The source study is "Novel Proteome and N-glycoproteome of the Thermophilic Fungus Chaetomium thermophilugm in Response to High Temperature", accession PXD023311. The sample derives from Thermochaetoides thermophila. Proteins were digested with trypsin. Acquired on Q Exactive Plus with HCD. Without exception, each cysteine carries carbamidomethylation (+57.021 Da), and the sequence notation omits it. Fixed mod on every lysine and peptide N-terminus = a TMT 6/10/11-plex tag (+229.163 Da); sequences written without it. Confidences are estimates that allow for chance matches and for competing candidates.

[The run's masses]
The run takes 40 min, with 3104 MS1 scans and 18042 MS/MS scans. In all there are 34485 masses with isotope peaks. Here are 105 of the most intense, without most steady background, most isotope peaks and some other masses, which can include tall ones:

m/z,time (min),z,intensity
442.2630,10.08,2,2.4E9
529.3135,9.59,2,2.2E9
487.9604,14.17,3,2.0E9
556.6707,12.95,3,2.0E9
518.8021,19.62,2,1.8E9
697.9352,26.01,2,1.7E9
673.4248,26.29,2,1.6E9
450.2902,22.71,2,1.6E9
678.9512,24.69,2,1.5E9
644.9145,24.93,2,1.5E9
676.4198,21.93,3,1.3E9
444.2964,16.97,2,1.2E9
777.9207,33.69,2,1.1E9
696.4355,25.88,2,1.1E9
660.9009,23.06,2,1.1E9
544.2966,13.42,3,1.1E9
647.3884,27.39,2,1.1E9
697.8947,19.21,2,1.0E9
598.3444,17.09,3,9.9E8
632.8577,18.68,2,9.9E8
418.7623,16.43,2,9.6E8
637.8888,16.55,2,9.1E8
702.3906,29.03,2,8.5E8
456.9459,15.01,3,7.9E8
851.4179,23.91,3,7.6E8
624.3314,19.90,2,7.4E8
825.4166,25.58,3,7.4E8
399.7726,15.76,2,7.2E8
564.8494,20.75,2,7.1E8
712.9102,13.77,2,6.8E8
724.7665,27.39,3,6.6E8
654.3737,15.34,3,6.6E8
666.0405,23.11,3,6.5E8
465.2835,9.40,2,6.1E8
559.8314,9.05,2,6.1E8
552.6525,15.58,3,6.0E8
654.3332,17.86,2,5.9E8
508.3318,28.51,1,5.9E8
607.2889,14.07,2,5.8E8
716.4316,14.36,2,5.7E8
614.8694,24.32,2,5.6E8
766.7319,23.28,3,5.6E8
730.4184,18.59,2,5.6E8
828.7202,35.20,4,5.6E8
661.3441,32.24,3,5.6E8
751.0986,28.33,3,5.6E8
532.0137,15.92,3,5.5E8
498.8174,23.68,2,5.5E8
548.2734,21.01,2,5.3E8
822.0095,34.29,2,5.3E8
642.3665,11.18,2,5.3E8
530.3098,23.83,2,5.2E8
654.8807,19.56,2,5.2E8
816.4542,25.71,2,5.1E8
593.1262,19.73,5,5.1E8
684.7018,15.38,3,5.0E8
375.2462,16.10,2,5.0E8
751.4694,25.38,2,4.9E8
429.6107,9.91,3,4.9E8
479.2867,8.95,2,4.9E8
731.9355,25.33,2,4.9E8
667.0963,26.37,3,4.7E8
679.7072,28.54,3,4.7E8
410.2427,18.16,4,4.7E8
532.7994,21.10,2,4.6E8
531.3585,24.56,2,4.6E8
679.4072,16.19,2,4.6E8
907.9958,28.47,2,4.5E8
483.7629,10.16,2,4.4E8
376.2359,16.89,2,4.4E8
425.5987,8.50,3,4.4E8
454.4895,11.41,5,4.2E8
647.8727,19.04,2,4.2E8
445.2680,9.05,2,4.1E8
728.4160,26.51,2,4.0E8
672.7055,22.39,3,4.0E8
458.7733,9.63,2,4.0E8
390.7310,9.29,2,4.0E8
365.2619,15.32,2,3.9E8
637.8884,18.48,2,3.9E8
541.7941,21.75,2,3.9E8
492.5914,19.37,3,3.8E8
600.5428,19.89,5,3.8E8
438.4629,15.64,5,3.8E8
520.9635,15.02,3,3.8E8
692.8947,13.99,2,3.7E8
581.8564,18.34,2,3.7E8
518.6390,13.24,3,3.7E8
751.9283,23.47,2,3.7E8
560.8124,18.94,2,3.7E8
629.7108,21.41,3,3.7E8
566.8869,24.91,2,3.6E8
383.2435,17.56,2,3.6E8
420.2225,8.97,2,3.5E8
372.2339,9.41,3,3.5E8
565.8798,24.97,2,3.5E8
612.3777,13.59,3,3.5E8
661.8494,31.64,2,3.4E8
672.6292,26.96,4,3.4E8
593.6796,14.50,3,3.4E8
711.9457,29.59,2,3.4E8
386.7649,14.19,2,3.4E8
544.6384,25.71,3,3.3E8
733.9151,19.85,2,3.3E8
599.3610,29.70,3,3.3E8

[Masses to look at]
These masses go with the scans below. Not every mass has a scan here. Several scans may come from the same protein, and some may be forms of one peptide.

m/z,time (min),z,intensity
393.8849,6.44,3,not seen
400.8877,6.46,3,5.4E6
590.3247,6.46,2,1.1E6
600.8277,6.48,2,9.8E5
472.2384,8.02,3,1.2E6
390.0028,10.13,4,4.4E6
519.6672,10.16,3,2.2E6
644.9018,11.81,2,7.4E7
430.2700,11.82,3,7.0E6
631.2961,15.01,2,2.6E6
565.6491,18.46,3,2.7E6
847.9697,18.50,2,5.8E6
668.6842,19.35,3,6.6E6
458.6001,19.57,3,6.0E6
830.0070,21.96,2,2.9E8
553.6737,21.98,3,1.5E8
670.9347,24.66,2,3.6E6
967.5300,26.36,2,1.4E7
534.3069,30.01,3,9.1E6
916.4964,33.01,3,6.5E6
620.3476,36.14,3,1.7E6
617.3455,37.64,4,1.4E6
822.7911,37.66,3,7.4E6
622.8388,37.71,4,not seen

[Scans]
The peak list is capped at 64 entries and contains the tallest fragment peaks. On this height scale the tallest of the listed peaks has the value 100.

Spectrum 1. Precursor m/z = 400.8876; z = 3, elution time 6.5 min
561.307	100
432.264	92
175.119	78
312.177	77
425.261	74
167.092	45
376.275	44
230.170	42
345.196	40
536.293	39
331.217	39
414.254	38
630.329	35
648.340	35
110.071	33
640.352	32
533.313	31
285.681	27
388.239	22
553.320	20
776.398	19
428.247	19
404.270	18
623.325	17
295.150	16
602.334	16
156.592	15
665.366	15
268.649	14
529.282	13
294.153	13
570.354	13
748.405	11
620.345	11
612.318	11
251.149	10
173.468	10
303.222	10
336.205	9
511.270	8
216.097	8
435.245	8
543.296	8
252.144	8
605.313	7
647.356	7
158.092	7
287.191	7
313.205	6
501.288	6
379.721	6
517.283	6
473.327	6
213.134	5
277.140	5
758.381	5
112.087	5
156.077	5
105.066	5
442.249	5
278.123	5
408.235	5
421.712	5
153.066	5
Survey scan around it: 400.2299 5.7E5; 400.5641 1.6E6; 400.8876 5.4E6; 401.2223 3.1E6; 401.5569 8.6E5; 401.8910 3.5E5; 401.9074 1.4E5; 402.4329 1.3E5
Sequence: TTESQLHR [firm, 99%]
Protein: Phospho-2-dehydro-3-deoxyheptonate aldolase (CTHT_0044960, G0S988, Chaetomium thermophilum)
Fragment annotation:
110.071  immonium H
112.087  immonium R-NH3
156.592  y2(2+)
158.092  y1-NH3
175.119  y1
213.134  y3(2+)
216.097  int(SQ)
230.170  whole tag
251.149  int(LH)
268.649  y4-NH3(2+)
295.150  y2-NH3
303.222  a1
312.177  y2
331.217  b1
404.270  a2
408.235  y3-NH3
414.254  b2-H2O
425.261  y3
432.264  b2
533.313  a3
536.293  y4-NH3
543.296  b3-H2O
553.320  y4
561.307  b3
620.345  a4
623.325  y5-NH3
630.329  b4-H2O
640.352  y5
648.340  b4
748.405  a5
758.381  b5-H2O
776.398  b5

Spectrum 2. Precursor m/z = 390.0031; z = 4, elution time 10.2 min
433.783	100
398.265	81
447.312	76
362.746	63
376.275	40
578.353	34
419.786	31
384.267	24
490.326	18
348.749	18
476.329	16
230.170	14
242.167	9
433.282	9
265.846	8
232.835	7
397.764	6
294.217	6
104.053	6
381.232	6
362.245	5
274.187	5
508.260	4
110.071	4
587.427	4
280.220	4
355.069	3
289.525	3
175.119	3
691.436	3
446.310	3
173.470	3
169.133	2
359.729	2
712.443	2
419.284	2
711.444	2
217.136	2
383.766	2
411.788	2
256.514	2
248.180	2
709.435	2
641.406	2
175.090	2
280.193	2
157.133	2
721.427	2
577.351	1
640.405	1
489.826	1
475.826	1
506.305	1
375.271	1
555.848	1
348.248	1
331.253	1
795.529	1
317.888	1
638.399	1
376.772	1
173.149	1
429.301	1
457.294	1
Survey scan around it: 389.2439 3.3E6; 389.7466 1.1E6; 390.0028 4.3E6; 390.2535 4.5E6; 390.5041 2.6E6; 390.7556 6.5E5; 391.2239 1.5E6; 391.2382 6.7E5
Sequence: KHAAIMAK [firm, 99%]
Protein: Uncharacterized protein (CTHT_0055110, G0SBX2, Chaetomium thermophilum)
Fragment annotation:
104.053  immonium M
110.071  immonium H
230.170  whole tag
242.167  b2(3+)
265.846  b3(3+)
289.525  b4(3+)
294.217  b1(2+)
362.746  b2(2+)
376.275  y1
398.265  b3(2+)
429.301  y2-H2O
433.783  b4(2+)
447.312  y2
490.326  b5(2+)
555.848  b6(2+)
578.353  y3
587.427  b1
691.436  y4
795.529  b3

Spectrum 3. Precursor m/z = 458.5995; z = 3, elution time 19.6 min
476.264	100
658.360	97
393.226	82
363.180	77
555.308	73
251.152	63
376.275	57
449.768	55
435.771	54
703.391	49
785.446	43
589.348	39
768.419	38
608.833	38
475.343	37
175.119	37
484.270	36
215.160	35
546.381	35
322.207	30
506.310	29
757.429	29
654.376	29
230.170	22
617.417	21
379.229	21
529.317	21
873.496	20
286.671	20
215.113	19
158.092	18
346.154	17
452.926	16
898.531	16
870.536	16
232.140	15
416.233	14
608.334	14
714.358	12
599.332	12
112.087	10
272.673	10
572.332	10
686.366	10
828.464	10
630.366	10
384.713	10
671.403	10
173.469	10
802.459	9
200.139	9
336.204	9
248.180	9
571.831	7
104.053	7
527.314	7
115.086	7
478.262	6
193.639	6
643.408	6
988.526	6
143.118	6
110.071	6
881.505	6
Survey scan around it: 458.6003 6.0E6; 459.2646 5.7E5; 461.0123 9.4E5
Sequence: RDAVNIIMGR [firm, 99%]
Protein: Phospho-2-dehydro-3-deoxyheptonate aldolase (CTHT_0044960, G0S988, Chaetomium thermophilum)
Fragment annotation:
104.053  immonium M
112.087  immonium R-NH3
158.092  y1-NH3
175.119  y1
193.639  b1(2+)
215.113  y2-NH3
230.170  whole tag
232.140  y2
251.152  b2(2+)
286.671  b3(2+)
336.204  b4(2+)
346.154  y3-NH3
363.180  y3
384.713  b5-NH3(2+)
393.226  b5(2+)
449.768  b6(2+)
452.926  parent-NH3(3+)
476.264  y4
484.270  b2-NH3
506.310  b7(2+)
555.308  b3-NH3
571.831  b8(2+)
572.332  b3
589.348  y5
643.408  a4
654.376  b4-NH3
671.403  b4
686.366  y6-NH3
703.391  y6
768.419  b5-NH3
785.446  b5
802.459  y7
870.536  a6
873.496  y8
881.505  b6-NH3
898.531  b6
988.526  y9

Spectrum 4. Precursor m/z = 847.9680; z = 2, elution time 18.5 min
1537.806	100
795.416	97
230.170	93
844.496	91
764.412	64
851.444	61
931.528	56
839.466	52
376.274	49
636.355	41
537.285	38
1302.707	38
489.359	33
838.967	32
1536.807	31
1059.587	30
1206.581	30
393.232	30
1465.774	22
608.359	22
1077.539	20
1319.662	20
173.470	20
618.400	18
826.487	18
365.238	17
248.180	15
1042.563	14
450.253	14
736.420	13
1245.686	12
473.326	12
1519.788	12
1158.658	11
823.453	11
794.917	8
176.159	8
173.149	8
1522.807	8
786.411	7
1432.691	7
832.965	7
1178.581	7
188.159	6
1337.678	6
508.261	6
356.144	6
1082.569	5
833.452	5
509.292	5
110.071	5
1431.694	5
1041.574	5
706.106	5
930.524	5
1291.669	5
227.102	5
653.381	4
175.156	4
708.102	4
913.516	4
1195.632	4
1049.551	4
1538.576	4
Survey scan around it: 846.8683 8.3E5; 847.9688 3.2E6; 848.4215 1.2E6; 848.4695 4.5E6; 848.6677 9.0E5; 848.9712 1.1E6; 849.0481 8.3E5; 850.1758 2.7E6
Sequence: YGSVQSPEELK [firm, 99%]
Protein: Zinc finger domain-containing protein (CTHT_0030290, G0S3Q9, Chaetomium thermophilum)
Fragment annotation:
227.102  int(PE)
230.170  whole tag
356.144  int(PEE)
365.238  a1
376.274  y1
393.232  b1
450.253  b2
489.359  y2
509.292  a3
537.285  b3
608.359  a4
618.400  y3
636.355  b4
736.420  a5
764.412  b5
823.453  a6
826.487  y5-H2O
838.967  parent-H2O(2+)
839.466  parent-H2O(2+) M+1
844.496  y5
851.444  b6
913.516  y6-H2O
931.528  y6
1041.574  y7-H2O
1042.563  y7-NH3
1059.587  y7
1077.539  b8
1158.658  y8
1178.581  a9
1206.581  b9
1245.686  y9
1291.669  a10
1302.707  y10
1319.662  b10

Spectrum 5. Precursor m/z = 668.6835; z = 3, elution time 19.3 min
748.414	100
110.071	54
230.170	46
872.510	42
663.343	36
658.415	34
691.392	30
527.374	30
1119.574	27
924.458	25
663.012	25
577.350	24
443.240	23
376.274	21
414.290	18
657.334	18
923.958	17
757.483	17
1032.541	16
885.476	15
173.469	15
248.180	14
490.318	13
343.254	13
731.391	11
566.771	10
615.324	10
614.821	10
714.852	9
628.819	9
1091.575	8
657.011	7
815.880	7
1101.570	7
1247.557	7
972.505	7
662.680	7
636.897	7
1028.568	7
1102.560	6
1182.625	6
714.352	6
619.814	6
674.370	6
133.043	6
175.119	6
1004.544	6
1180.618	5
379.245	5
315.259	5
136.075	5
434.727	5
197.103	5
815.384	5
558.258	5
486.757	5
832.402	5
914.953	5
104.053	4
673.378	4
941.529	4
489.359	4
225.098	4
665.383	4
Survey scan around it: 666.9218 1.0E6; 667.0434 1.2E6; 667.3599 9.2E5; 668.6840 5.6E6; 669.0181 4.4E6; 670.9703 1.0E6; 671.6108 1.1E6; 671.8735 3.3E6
Sequence: LAIMVDCSHGNSNK [firm, 99%]
Protein: Phospho-2-dehydro-3-deoxyheptonate aldolase (CTHT_0044960, G0S988, Chaetomium thermophilum)
Fragment annotation:
104.053  immonium M
110.071  immonium H
133.043  immonium C(cam)
197.103  int(SH-CO)
225.098  int(SH)
230.170  whole tag
315.259  a1
343.254  b1
376.274  y1
414.290  b2
434.727  y6-NH3(2+)
443.240  y6(2+)
486.757  y7(2+)
490.318  y2
527.374  b3
558.258  y8-NH3(2+)
566.771  y8(2+)
577.350  y3
619.814  b9-H2O(2+)
628.819  b9(2+)
657.334  b10(2+)
658.415  b4
662.680  parent-H2O(3+)
663.012  parent-NH3(3+)
663.343  parent-NH3(3+) M+1
673.378  y4-H2O
674.370  y4-NH3
691.392  y4
714.352  b11(2+)
714.852  b11(2+) M+1
731.391  y5-NH3
748.414  y5
757.483  b5
872.510  b6
885.476  y6
972.505  y7
1004.544  a7
1032.541  b7
1091.575  a8
1101.570  b8-H2O
1119.574  b8
1247.557  y9

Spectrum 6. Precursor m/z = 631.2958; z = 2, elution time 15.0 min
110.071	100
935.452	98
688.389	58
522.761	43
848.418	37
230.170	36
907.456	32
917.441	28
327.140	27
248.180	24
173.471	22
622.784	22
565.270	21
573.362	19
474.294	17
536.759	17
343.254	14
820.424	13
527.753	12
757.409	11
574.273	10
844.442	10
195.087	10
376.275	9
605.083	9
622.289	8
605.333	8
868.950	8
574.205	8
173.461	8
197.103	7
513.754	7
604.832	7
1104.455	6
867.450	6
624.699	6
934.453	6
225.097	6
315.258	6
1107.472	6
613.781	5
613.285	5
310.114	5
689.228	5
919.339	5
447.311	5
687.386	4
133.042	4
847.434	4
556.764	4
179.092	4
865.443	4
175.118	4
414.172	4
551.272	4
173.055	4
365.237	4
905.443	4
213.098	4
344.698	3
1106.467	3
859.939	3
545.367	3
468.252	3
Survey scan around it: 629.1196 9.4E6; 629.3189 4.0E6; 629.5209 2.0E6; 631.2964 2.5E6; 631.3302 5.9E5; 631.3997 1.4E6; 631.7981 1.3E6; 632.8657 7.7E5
Sequence: IMVDCSHGN [good, 85%] or LMVDCSHGN [speculative, 15%]
Protein: Phospho-2-dehydro-3-deoxyheptonate aldolase (CTHT_0044960, G0S988, Chaetomium thermophilum)
Fragment annotation (best match):
110.071  immonium H
133.042  immonium C(cam)
173.055  y2-NH3
195.087  int(HG)
197.103  int(SH-CO)
225.097  int(SH)
230.170  whole tag
310.114  y3-NH3
315.258  a1
327.140  y3
343.254  b1
414.172  y4
474.294  b2
527.753  b7-H2O(2+)
536.759  b7(2+)
545.367  a3
565.270  b8(2+)
573.362  b3
574.205  y5
622.289  parent-H2O(2+)
622.784  parent-NH3(2+)
688.389  b4
689.228  y6
820.424  a5
848.418  b5
907.456  a6
917.441  b6-H2O
919.339  y8
935.452  b6

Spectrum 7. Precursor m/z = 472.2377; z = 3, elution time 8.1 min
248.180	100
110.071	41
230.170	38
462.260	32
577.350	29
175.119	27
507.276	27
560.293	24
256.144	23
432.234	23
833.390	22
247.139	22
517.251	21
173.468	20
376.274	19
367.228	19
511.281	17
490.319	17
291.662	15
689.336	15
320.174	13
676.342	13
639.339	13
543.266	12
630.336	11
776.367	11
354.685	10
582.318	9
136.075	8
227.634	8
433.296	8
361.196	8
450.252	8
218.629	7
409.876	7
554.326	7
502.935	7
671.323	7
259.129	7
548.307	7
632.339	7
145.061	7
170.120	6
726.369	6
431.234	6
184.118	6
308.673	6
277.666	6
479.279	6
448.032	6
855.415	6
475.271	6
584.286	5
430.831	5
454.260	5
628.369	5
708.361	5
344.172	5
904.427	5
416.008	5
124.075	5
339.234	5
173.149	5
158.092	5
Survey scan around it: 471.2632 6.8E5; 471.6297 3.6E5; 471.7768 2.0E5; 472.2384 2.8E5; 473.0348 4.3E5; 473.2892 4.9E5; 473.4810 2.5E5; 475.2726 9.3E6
Sequence: HSGAGSEQAWR [firm, 99%]
Protein: mRNA decay factor PAT1 domain-containing protein (CTHT_0037140, G0S7Q2, Chaetomium thermophilum)
Fragment annotation:
110.071  immonium H
145.061  int(SG)
158.092  y1-NH3
175.119  y1
184.118  b1(2+)
218.629  b2-H2O(2+)
227.634  b2(2+)
230.170  whole tag
247.139  b3-H2O(2+)
256.144  b3(2+)
291.662  b4(2+)
320.174  b5(2+)
339.234  a1
344.172  y2-NH3
354.685  b6-H2O(2+)
361.196  y2
367.228  b1
432.234  y3
454.260  b2
511.281  b3
543.266  y4-NH3
554.326  a4
560.293  y4
582.318  b4
639.339  b5
671.323  y5-H2O
689.336  y5
708.361  b6-H2O
726.369  b6
776.367  y6
833.390  y7
855.415  b7
904.427  y8

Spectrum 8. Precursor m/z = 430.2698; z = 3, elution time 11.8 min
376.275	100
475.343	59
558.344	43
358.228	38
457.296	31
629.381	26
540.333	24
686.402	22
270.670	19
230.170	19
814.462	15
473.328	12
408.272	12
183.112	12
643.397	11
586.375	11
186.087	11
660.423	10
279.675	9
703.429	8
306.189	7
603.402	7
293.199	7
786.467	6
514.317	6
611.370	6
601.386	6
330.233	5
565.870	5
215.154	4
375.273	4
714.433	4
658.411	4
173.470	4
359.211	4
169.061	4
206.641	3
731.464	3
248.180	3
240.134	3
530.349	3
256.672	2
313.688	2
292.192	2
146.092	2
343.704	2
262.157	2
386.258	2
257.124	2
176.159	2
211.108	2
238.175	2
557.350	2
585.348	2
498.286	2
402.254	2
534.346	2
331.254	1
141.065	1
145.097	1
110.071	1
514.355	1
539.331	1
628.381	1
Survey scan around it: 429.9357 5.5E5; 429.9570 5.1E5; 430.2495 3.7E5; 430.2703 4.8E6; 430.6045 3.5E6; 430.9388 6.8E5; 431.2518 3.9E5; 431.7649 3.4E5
Sequence: QVTAGQVK [firm, 99%]
Protein: Phospho-2-dehydro-3-deoxyheptonate aldolase (CTHT_0044960, G0S988, Chaetomium thermophilum)
Fragment annotation:
186.087  int(GQ)
230.170  whole tag
238.175  y2(2+)
257.124  int(AGQ)
330.233  a1
358.228  b1
376.275  y1
457.296  b2
475.343  y2
530.349  a3
540.333  b3-H2O
558.344  b3
586.375  y3-NH3
601.386  a4
603.402  y3
611.370  b4-H2O
629.381  b4
643.397  y4-NH3
658.411  a5
660.423  y4
686.402  b5
714.433  y5-NH3
731.464  y5
786.467  a6
814.462  b6

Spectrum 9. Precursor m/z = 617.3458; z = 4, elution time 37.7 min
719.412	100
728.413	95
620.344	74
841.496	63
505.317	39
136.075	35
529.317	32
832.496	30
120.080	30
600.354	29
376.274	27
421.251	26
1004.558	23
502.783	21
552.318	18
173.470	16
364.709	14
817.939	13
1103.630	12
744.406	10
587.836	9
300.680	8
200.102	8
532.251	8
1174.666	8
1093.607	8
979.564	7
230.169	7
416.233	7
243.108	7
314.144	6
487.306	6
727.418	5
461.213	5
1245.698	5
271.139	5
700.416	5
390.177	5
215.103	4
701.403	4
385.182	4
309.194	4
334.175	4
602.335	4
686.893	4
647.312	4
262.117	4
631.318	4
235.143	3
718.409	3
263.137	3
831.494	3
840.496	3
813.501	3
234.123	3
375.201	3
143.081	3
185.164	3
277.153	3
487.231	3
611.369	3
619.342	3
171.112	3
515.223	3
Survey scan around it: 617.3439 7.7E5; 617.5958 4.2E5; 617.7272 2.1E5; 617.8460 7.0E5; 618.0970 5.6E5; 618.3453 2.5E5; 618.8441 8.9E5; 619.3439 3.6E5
Sequence: DALAQLYVAAQNFIVDEK [firm, 99%]
Protein: Uncharacterized protein (CTHT_0055110, G0SBX2, Chaetomium thermophilum)
Fragment annotation:
120.080  immonium F
136.075  immonium Y
143.081  int(AA)
171.112  int(VA)
200.102  int(AQ)
215.103  int(VD)
230.169  whole tag
234.123  int(NF-CO)
235.143  int(YV-CO)
243.108  int(QN)
262.117  int(NF)
263.137  int(YV)
271.139  int(AAQ)
277.153  int(LY)
314.144  int(AQN)
334.175  int(YVA)
375.201  int(NFI)
376.274  y1
385.182  int(AAQN)
390.177  int(QNF)
416.233  b2
461.213  int(AQNF)
487.306  y2-H2O
505.317  y2
529.317  b3
600.354  b4
602.335  y3-H2O
620.344  y3
700.416  a5
701.403  y4-H2O
719.412  y4
728.413  b5
813.501  a6
832.496  y5
841.496  b6
979.564  y6
1004.558  b7
1093.607  y7
1103.630  b8
1174.666  b9
1245.698  b10

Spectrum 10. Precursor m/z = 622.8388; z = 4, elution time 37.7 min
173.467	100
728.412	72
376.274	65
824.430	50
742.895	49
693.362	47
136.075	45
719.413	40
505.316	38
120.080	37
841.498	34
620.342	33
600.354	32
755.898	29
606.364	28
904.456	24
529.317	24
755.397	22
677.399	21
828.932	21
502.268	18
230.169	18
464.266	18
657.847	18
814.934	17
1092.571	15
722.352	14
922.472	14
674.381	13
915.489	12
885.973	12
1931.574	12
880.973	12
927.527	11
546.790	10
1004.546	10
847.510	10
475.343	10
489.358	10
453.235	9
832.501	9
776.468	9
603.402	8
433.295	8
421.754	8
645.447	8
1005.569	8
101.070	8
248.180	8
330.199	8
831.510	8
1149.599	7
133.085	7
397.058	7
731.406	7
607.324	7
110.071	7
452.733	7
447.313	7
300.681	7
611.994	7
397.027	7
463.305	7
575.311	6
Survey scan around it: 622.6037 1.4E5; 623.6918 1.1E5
Sequence: unidentified

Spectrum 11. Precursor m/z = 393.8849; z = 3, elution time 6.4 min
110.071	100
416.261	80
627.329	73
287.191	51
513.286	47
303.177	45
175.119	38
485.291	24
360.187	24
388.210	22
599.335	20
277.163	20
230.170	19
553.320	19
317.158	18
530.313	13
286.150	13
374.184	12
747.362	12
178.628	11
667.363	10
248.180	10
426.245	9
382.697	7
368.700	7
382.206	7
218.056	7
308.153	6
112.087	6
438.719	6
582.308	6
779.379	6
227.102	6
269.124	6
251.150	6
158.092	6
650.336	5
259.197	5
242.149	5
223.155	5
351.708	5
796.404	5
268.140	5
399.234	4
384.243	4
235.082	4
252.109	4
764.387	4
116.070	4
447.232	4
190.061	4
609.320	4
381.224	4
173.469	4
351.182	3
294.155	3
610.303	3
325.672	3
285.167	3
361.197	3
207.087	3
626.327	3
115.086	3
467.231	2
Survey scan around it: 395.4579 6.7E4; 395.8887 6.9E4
Sequence: GPENHLQR [firm, 99%]
Protein: mRNA decay factor PAT1 domain-containing protein (CTHT_0037140, G0S7Q2, Chaetomium thermophilum)
Fragment annotation:
110.071  immonium H
112.087  immonium R-NH3
158.092  y1-NH3
175.119  y1
223.155  int(HL-CO)
227.102  int(PE)
230.170  whole tag
242.149  int(LQ)
251.150  int(HL)
252.109  int(NH)
259.197  a1
277.163  y4(2+)
285.167  y2-H2O
286.150  y2-NH3
287.191  b1
303.177  y2
325.672  y5-NH3(2+)
374.184  b5-NH3(2+)
382.697  b5(2+)
384.243  b2
388.210  parent-NH3(3+)
399.234  y3-NH3
416.261  y3
438.719  y7-NH3(2+)
447.232  y7(2+)
485.291  a3
513.286  b3
553.320  y4
599.335  a4
609.320  b4-H2O
610.303  b4-NH3
627.329  b4
650.336  y5-NH3
667.363  y5
747.362  b5-NH3
764.387  b5
779.379  y6-NH3
796.404  y6

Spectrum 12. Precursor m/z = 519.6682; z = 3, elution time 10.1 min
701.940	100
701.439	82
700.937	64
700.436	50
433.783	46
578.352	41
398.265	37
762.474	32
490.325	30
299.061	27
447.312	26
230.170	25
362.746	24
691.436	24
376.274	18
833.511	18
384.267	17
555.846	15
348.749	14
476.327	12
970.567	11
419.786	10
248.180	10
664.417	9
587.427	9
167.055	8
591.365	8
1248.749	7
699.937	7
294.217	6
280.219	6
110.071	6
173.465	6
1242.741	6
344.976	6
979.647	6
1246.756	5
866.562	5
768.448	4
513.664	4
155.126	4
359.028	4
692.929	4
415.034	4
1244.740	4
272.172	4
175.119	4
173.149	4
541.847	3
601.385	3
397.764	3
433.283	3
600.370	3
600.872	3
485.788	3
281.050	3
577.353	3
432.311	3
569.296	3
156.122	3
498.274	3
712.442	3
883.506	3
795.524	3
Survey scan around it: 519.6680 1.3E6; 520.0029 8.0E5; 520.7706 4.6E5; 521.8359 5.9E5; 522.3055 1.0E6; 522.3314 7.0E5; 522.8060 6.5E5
Same neutral mass as scan 2, at another charge and at about the same time. Shared peaks include scan 2's b3(2+), b4(2+), b5(2+), b6(2+), y1, y2, y3 and y4.
Sequence: KHAAIMAK [firm, 99%]
Protein: Uncharacterized protein (CTHT_0055110, G0SBX2, Chaetomium thermophilum)
Fragment annotation:
110.071  immonium H
230.170  whole tag
294.217  b1(2+)
362.746  b2(2+)
376.274  y1
398.265  b3(2+)
433.783  b4(2+)
447.312  y2
485.788  y7(2+)
490.325  b5(2+)
513.664  parent-H2O(3+)
555.846  b6(2+)
578.352  y3
587.427  b1
591.365  b7(2+)
691.436  y4
762.474  y5
795.524  b3
833.511  y6
866.562  b4
970.567  y7
979.647  b5

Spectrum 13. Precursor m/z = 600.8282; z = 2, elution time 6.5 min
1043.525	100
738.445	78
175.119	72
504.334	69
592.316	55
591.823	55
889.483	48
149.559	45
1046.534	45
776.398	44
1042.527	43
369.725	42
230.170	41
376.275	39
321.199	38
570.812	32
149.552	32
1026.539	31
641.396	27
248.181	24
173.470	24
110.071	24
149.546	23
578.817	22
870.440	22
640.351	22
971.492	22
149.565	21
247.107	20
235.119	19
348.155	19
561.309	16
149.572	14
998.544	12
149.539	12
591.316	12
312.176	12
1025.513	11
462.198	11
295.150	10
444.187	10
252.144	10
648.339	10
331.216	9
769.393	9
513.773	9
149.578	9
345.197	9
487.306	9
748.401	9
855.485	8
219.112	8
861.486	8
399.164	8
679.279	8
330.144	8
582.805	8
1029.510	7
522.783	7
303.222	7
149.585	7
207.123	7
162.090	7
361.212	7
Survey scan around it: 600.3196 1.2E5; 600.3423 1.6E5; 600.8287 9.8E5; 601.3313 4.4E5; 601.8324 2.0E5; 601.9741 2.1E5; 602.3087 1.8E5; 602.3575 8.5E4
Same neutral mass as scan 1, at another charge and at about the same time. Shared peaks include scan 1's b1, b3, b4, b5, y1, y2 and y5.
Sequence: TTESQLHR [firm, 99%]
Protein: Phospho-2-dehydro-3-deoxyheptonate aldolase (CTHT_0044960, G0S988, Chaetomium thermophilum)
Fragment annotation:
110.071  immonium H
175.119  y1
230.170  whole tag
295.150  y2-NH3
303.222  a1
312.176  y2
331.216  b1
513.773  b7(2+)
561.309  b3
591.823  parent-H2O(2+)
592.316  parent-NH3(2+)
640.351  y5
648.339  b4
748.401  a5
769.393  y6
776.398  b5
861.486  a6
870.440  y7
889.483  b6
998.544  a7
1026.539  b7

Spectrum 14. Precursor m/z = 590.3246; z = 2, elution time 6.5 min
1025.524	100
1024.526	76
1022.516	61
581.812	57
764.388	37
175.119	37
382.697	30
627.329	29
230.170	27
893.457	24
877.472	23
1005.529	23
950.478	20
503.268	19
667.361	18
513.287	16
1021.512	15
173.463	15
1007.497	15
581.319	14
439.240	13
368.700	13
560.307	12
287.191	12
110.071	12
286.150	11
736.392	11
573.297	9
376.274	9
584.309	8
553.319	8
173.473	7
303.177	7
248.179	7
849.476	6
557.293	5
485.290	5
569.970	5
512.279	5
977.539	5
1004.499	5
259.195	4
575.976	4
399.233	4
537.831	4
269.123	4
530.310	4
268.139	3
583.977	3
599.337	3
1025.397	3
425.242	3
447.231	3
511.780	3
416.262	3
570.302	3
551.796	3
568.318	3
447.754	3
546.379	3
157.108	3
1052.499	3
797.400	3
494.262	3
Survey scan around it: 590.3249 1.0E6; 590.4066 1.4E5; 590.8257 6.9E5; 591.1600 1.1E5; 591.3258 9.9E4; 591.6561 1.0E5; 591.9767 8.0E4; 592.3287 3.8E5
The same neutral mass as scan 11, in a different charge state and at about the same time. Recurring here: that scan's b5, b5(2+), y1, y2, y3, y4, y5 and y7(2+).
Sequence: GPENHLQR [firm, 99%]
Protein: mRNA decay factor PAT1 domain-containing protein (CTHT_0037140, G0S7Q2, Chaetomium thermophilum)
Fragment annotation:
110.071  immonium H
157.108  y1-H2O
175.119  y1
230.170  whole tag
259.195  a1
286.150  y2-NH3
287.191  b1
303.177  y2
382.697  b5(2+)
399.233  y3-NH3
416.262  y3
439.240  b6(2+)
447.231  y7(2+)
485.290  a3
494.262  b7-H2O(2+)
503.268  b7(2+)
513.287  b3
553.319  y4
581.319  parent-H2O(2+)
581.812  parent-NH3(2+)
599.337  a4
627.329  b4
667.361  y5
736.392  a5
764.388  b5
849.476  a6
877.472  b6
893.457  y7
977.539  a7
1005.529  b7

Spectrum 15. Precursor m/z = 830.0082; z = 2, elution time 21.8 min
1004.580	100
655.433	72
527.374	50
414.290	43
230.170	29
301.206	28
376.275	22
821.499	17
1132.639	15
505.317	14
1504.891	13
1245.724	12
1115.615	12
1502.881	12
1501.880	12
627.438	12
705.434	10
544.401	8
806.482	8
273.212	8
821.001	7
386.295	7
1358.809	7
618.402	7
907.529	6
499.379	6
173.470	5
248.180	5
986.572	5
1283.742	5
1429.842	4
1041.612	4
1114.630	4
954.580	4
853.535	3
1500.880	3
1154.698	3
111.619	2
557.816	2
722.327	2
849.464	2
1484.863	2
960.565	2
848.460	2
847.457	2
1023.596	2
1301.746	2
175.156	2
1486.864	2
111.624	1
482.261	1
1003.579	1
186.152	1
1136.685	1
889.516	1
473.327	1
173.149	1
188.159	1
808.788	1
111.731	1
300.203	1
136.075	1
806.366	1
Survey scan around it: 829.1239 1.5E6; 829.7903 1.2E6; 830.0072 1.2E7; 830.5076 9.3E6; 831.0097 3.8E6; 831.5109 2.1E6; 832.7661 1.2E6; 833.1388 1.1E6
Sequence: ALLQPTTSIEK [firm, 99%]
Protein: 3-hydroxybutyryl-CoA dehydrogenase-like protein (CTHT_0029120, G0S824, Chaetomium thermophilum)
Fragment annotation:
230.170  whole tag
273.212  a1
301.206  b1
376.275  y1
386.295  a2
414.290  b2
499.379  a3
505.317  y2
527.374  b3
557.816  y8-H2O(2+)
618.402  y3
627.438  a4
655.433  b4
705.434  y4
806.482  y5
821.001  parent-H2O(2+)
821.499  parent-NH3(2+)
853.535  b6
889.516  y6-H2O
907.529  y6
954.580  b7
986.572  y7-H2O
1004.580  y7
1023.596  b8-H2O
1041.612  b8
1114.630  y8-H2O
1115.615  y8-NH3
1132.639  y8
1136.685  b9-H2O
1154.698  b9
1245.724  y9
1283.742  b10
1358.809  y10

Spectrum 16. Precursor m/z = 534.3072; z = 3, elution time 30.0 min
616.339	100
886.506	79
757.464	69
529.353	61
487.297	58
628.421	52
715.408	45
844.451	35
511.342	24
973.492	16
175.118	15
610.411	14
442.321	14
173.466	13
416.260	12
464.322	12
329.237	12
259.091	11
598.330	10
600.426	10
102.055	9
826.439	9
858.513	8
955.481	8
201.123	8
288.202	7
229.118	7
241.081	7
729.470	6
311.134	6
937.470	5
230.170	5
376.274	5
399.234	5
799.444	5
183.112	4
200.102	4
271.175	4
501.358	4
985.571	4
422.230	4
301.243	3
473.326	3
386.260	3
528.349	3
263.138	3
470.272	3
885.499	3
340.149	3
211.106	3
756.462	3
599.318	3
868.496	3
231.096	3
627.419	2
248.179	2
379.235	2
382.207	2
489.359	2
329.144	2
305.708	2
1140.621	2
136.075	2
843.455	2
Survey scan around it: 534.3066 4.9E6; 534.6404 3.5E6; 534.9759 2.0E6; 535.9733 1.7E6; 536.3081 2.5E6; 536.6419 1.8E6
Sequence: VLSVEEVEAQLR [firm, 99%]
Protein: mRNA decay factor PAT1 domain-containing protein (CTHT_0037140, G0S7Q2, Chaetomium thermophilum)
Fragment annotation:
102.055  immonium E
175.118  y1
183.112  int(LS-H2O)
200.102  int(AQ)
201.123  int(LS)
211.106  int(VE-H2O)
229.118  int(VE)
230.170  whole tag
231.096  int(EE-CO)
241.081  int(EE-H2O)
259.091  int(EE)
271.175  y2-NH3
288.202  y2
301.243  a1
311.134  int(EAQ-H2O)
329.144  int(EAQ)
329.237  b1
399.234  y3-NH3
416.260  y3
442.321  b2
470.272  y4-NH3
487.297  y4
501.358  a3
511.342  b3-H2O
529.353  b3
598.330  y5-H2O
599.318  y5-NH3
600.426  a4
610.411  b4-H2O
616.339  y5
628.421  b4
715.408  y6
729.470  a5
757.464  b5
826.439  y7-H2O
844.451  y7
858.513  a6
868.496  b6-H2O
886.506  b6
955.481  y8-H2O
973.492  y8
985.571  b7

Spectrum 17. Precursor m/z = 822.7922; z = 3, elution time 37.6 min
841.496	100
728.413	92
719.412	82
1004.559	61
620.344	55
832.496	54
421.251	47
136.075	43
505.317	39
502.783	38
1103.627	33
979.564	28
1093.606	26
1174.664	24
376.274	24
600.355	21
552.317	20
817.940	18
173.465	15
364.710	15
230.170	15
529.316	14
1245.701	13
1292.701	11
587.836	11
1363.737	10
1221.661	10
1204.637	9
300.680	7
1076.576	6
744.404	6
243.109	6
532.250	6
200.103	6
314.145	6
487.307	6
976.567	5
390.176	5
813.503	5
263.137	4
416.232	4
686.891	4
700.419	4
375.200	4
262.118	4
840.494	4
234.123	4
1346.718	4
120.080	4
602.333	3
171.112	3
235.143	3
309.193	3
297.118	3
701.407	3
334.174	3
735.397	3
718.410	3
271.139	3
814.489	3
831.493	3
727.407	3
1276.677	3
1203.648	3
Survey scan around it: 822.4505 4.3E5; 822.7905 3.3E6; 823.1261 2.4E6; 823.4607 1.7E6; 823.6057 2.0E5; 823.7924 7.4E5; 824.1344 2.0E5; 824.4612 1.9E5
The same neutral mass as scan 9, in a different charge state and at about the same time. Recurring here: scan 9's b10, y1, y2, y3, y4, y5, y6 and y7.
Sequence: DALAQLYVAAQNFIVDEK [firm, 99%]
Protein: Uncharacterized protein (CTHT_0055110, G0SBX2, Chaetomium thermophilum)
Fragment annotation:
120.080  immonium F
136.075  immonium Y
171.112  int(VA)
200.103  int(AQ)
230.170  whole tag
234.123  int(NF-CO)
235.143  int(YV-CO)
243.109  int(QN)
262.118  int(NF)
263.137  int(YV)
271.139  int(AAQ)
314.145  int(AQN)
334.174  int(YVA)
375.200  int(NFI)
376.274  y1
390.176  int(QNF)
416.232  b2
487.307  y2-H2O
505.317  y2
529.316  b3
600.355  b4
602.333  y3-H2O
620.344  y3
700.419  a5
701.407  y4-H2O
719.412  y4
728.413  b5
813.503  a6
814.489  y5-H2O
832.496  y5
841.496  b6
976.567  a7
979.564  y6
1004.559  b7
1076.576  y7-NH3
1093.606  y7
1103.627  b8
1174.664  b9
1203.648  y8-H2O
1204.637  y8-NH3
1221.661  y8
1245.701  b10
1292.701  y9
1346.718  y10-NH3
1363.737  y10

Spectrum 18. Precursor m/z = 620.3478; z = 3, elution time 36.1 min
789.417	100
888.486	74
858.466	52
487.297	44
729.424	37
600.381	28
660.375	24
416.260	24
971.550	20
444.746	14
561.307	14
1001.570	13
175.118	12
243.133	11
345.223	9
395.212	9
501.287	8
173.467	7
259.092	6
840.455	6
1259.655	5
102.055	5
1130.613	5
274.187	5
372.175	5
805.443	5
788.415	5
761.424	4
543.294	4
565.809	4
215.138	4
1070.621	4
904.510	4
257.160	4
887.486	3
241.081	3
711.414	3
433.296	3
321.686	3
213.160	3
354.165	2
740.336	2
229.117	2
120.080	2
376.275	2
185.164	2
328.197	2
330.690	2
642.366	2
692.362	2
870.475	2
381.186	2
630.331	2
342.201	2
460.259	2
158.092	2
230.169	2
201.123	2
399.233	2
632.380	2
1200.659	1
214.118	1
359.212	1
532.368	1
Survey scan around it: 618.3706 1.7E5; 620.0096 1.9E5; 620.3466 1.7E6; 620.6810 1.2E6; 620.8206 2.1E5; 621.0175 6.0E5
Sequence: ETTVEVLEELAAAVR [firm, 99%]
Protein: Phospho-2-dehydro-3-deoxyheptonate aldolase (CTHT_0044960, G0S988, Chaetomium thermophilum)
Fragment annotation:
102.055  immonium E
158.092  y1-NH3
175.118  y1
185.164  int(VL-CO)
201.123  int(TV)
213.160  int(VL)
214.118  int(AAA)
215.138  int(LE-CO)
229.117  int(VE)
230.169  whole tag
241.081  int(EE-H2O)
243.133  int(LE)
257.160  y2-NH3
259.092  int(EE)
274.187  y2
328.197  y3-NH3
342.201  int(EVL)
345.223  y3
354.165  int(LEE-H2O)
359.212  b1
372.175  int(LEE)
399.233  y4-NH3
416.260  y4
460.259  b2
487.297  y5
543.294  b3-H2O
561.307  b3
600.381  y6
632.380  a4
642.366  b4-H2O
660.375  b4
711.414  y7-H2O
729.424  y7
761.424  a5
789.417  b5
840.455  y8-H2O
858.466  y8
870.475  b6-H2O
888.486  b6
971.550  y9
1001.570  b7
1070.621  y10
1130.613  b8
1259.655  b9

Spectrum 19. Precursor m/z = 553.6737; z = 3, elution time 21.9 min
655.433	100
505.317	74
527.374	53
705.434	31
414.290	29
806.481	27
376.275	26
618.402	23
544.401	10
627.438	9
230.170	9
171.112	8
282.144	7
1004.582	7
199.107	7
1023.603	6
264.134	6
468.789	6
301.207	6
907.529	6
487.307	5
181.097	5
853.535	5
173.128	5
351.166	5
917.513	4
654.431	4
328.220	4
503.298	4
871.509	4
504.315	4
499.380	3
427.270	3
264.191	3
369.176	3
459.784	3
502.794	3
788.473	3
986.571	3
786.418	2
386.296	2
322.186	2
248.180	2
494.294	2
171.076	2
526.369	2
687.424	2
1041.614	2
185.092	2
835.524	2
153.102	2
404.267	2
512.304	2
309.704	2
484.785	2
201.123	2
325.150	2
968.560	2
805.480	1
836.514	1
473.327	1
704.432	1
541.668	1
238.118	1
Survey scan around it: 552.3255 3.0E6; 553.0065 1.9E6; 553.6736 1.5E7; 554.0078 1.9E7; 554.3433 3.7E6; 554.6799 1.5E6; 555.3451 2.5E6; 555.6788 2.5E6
Same neutral mass as scan 15, at another charge and at about the same time. The peaks in common include scan 15's b8, y1, y2, y3, y4, y5, y6 and y7.
Sequence: ALLQPTTSIEK [firm, 99%]
Protein: 3-hydroxybutyryl-CoA dehydrogenase-like protein (CTHT_0029120, G0S824, Chaetomium thermophilum)
Fragment annotation:
171.112  int(PT-CO)
173.128  int(SI-CO)
181.097  int(PT-H2O)
199.107  int(PT)
201.123  int(SI)
230.170  whole tag
301.207  b1
309.704  y3(2+)
376.275  y1
386.296  a2
414.290  b2
487.307  y2-H2O
499.380  a3
502.794  y7(2+)
505.317  y2
527.374  b3
618.402  y3
627.438  a4
655.433  b4
687.424  y4-H2O
705.434  y4
788.473  y5-H2O
806.481  y5
835.524  b6-H2O
836.514  b6-NH3
853.535  b6
907.529  y6
986.571  y7-H2O
1004.582  y7
1023.603  b8-H2O
1041.614  b8

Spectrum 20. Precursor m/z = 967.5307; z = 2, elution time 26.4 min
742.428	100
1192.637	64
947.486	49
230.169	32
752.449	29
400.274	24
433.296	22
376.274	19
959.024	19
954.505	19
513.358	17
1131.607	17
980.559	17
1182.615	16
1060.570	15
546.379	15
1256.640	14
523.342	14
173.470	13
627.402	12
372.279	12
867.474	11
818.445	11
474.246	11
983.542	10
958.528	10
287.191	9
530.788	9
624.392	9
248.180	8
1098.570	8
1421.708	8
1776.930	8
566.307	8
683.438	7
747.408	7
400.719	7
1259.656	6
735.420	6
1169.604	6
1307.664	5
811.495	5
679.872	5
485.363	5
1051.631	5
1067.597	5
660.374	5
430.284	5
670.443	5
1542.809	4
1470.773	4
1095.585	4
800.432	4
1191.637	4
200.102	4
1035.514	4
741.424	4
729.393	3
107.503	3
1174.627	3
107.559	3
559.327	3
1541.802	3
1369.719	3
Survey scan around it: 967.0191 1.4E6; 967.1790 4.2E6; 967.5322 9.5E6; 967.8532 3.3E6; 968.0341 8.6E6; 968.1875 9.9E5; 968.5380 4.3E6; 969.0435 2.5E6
Sequence: GLINDPDIDQTFK [firm, 99%]
Protein: Phospho-2-dehydro-3-deoxyheptonate aldolase (CTHT_0044960, G0S988, Chaetomium thermophilum)
Fragment annotation:
230.169  whole tag
287.191  b1
372.279  a2
376.274  y1
400.274  b2
485.363  a3
513.358  b3
523.342  y2
624.392  y3
627.402  b4
735.420  y4-NH3
742.428  b5
752.449  y4
867.474  y5
954.505  b7
958.528  parent-H2O(2+)
959.024  parent-NH3(2+)
980.559  y6
1067.597  b8
1095.585  y7
1174.627  y8-H2O
1182.615  b9
1192.637  y8
1307.664  y9
1421.708  y10

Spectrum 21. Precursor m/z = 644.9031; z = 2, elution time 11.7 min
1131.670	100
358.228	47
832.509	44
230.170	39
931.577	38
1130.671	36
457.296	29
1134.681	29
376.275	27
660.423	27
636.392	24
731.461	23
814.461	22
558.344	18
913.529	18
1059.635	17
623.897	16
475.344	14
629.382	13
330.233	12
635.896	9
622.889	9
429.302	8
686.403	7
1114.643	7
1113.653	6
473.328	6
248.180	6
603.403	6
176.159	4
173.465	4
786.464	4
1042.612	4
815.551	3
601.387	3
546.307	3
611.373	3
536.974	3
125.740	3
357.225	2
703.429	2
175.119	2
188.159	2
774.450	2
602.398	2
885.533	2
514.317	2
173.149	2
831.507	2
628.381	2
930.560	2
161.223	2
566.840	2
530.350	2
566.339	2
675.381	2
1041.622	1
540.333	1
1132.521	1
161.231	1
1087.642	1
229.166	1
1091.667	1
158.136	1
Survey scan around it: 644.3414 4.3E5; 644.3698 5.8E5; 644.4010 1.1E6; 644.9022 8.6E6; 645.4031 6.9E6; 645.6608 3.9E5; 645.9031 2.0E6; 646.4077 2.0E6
The same neutral mass as scan 8, at another charge and at about the same time. Recurring here: scan 8's b4, b5, b6, y1, y2, y3, y4 and y5.
Sequence: QVTAGQVK [firm, 99%]
Protein: Phospho-2-dehydro-3-deoxyheptonate aldolase (CTHT_0044960, G0S988, Chaetomium thermophilum)
Fragment annotation:
230.170  whole tag
330.233  a1
358.228  b1
376.275  y1
429.302  a2
457.296  b2
475.344  y2
530.350  a3
540.333  b3-H2O
558.344  b3
601.387  a4
603.403  y3
611.373  b4-H2O
629.382  b4
635.896  parent-H2O(2+)
636.392  parent-NH3(2+)
660.423  y4
686.403  b5
731.461  y5
786.464  a6
814.461  b6
832.509  y6
885.533  a7
913.529  b7
931.577  y7

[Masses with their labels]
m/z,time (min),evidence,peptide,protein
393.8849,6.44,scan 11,GPENHLQR,mRNA decay factor PAT1 domain-containing protein (G0S7Q2)
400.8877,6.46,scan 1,TTESQLHR,Phospho-2-dehydro-3-deoxyheptonate aldolase (G0S988)
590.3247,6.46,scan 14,GPENHLQR,mRNA decay factor PAT1 domain-containing protein (G0S7Q2)
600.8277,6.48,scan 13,TTESQLHR,Phospho-2-dehydro-3-deoxyheptonate aldolase (G0S988)
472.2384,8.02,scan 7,HSGAGSEQAWR,mRNA decay factor PAT1 domain-containing protein (G0S7Q2)
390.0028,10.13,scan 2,KHAAIMAK,Uncharacterized protein (G0SBX2)
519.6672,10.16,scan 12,KHAAIMAK,Uncharacterized protein (G0SBX2)
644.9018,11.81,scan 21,QVTAGQVK,Phospho-2-dehydro-3-deoxyheptonate aldolase (G0S988)
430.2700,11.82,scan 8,QVTAGQVK,Phospho-2-dehydro-3-deoxyheptonate aldolase (G0S988)
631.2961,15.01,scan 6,IMVDCSHGN,Phospho-2-dehydro-3-deoxyheptonate aldolase (G0S988)
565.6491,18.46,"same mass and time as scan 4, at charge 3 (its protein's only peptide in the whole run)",YGSVQSPEELK,Zinc finger domain-containing protein (G0S3Q9) (rests on one peptide)
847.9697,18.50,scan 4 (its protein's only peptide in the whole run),YGSVQSPEELK,Zinc finger domain-containing protein (G0S3Q9) (rests on one peptide)
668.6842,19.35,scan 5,LAIMVDCSHGNSNK,Phospho-2-dehydro-3-deoxyheptonate aldolase (G0S988)
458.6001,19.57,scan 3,RDAVNIIMGR,Phospho-2-dehydro-3-deoxyheptonate aldolase (G0S988)
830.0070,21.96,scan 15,ALLQPTTSIEK,3-hydroxybutyryl-CoA dehydrogenase-like protein (G0S824)
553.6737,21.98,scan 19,ALLQPTTSIEK,3-hydroxybutyryl-CoA dehydrogenase-like protein (G0S824)
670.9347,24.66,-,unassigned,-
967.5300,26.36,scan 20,GLINDPDIDQTFK,Phospho-2-dehydro-3-deoxyheptonate aldolase (G0S988)
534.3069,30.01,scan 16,VLSVEEVEAQLR,mRNA decay factor PAT1 domain-containing protein (G0S7Q2)
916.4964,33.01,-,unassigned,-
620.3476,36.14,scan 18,ETTVEVLEELAAAVR,Phospho-2-dehydro-3-deoxyheptonate aldolase (G0S988)
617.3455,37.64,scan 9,DALAQLYVAAQNFIVDEK,Uncharacterized protein (G0SBX2)
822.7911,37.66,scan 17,DALAQLYVAAQNFIVDEK,Uncharacterized protein (G0SBX2)
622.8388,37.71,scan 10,unassigned,-

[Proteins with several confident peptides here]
- Scans 1, 3, 5, 6, 8, 13, 18, 20 and 21: 7 peptides of Phospho-2-dehydro-3-deoxyheptonate aldolase (CTHT_0044960, G0S988, Chaetomium thermophilum). These scans cover residues 47-56, 112-124, 172-179, 267-280, 341-355 and 359-366 of its 377 residues.
- Scans 2, 9, 12 and 17: 2 peptides of Uncharacterized protein (CTHT_0055110, G0SBX2, Chaetomium thermophilum). These scans cover residues 226-233 and 240-257 of its 334 residues.
- Scans 7, 11, 14 and 16: 3 peptides of mRNA decay factor PAT1 domain-containing protein (CTHT_0037140, G0S7Q2, Chaetomium thermophilum). These scans cover residues 189-200, 470-477 and 740-750 of its 847 residues.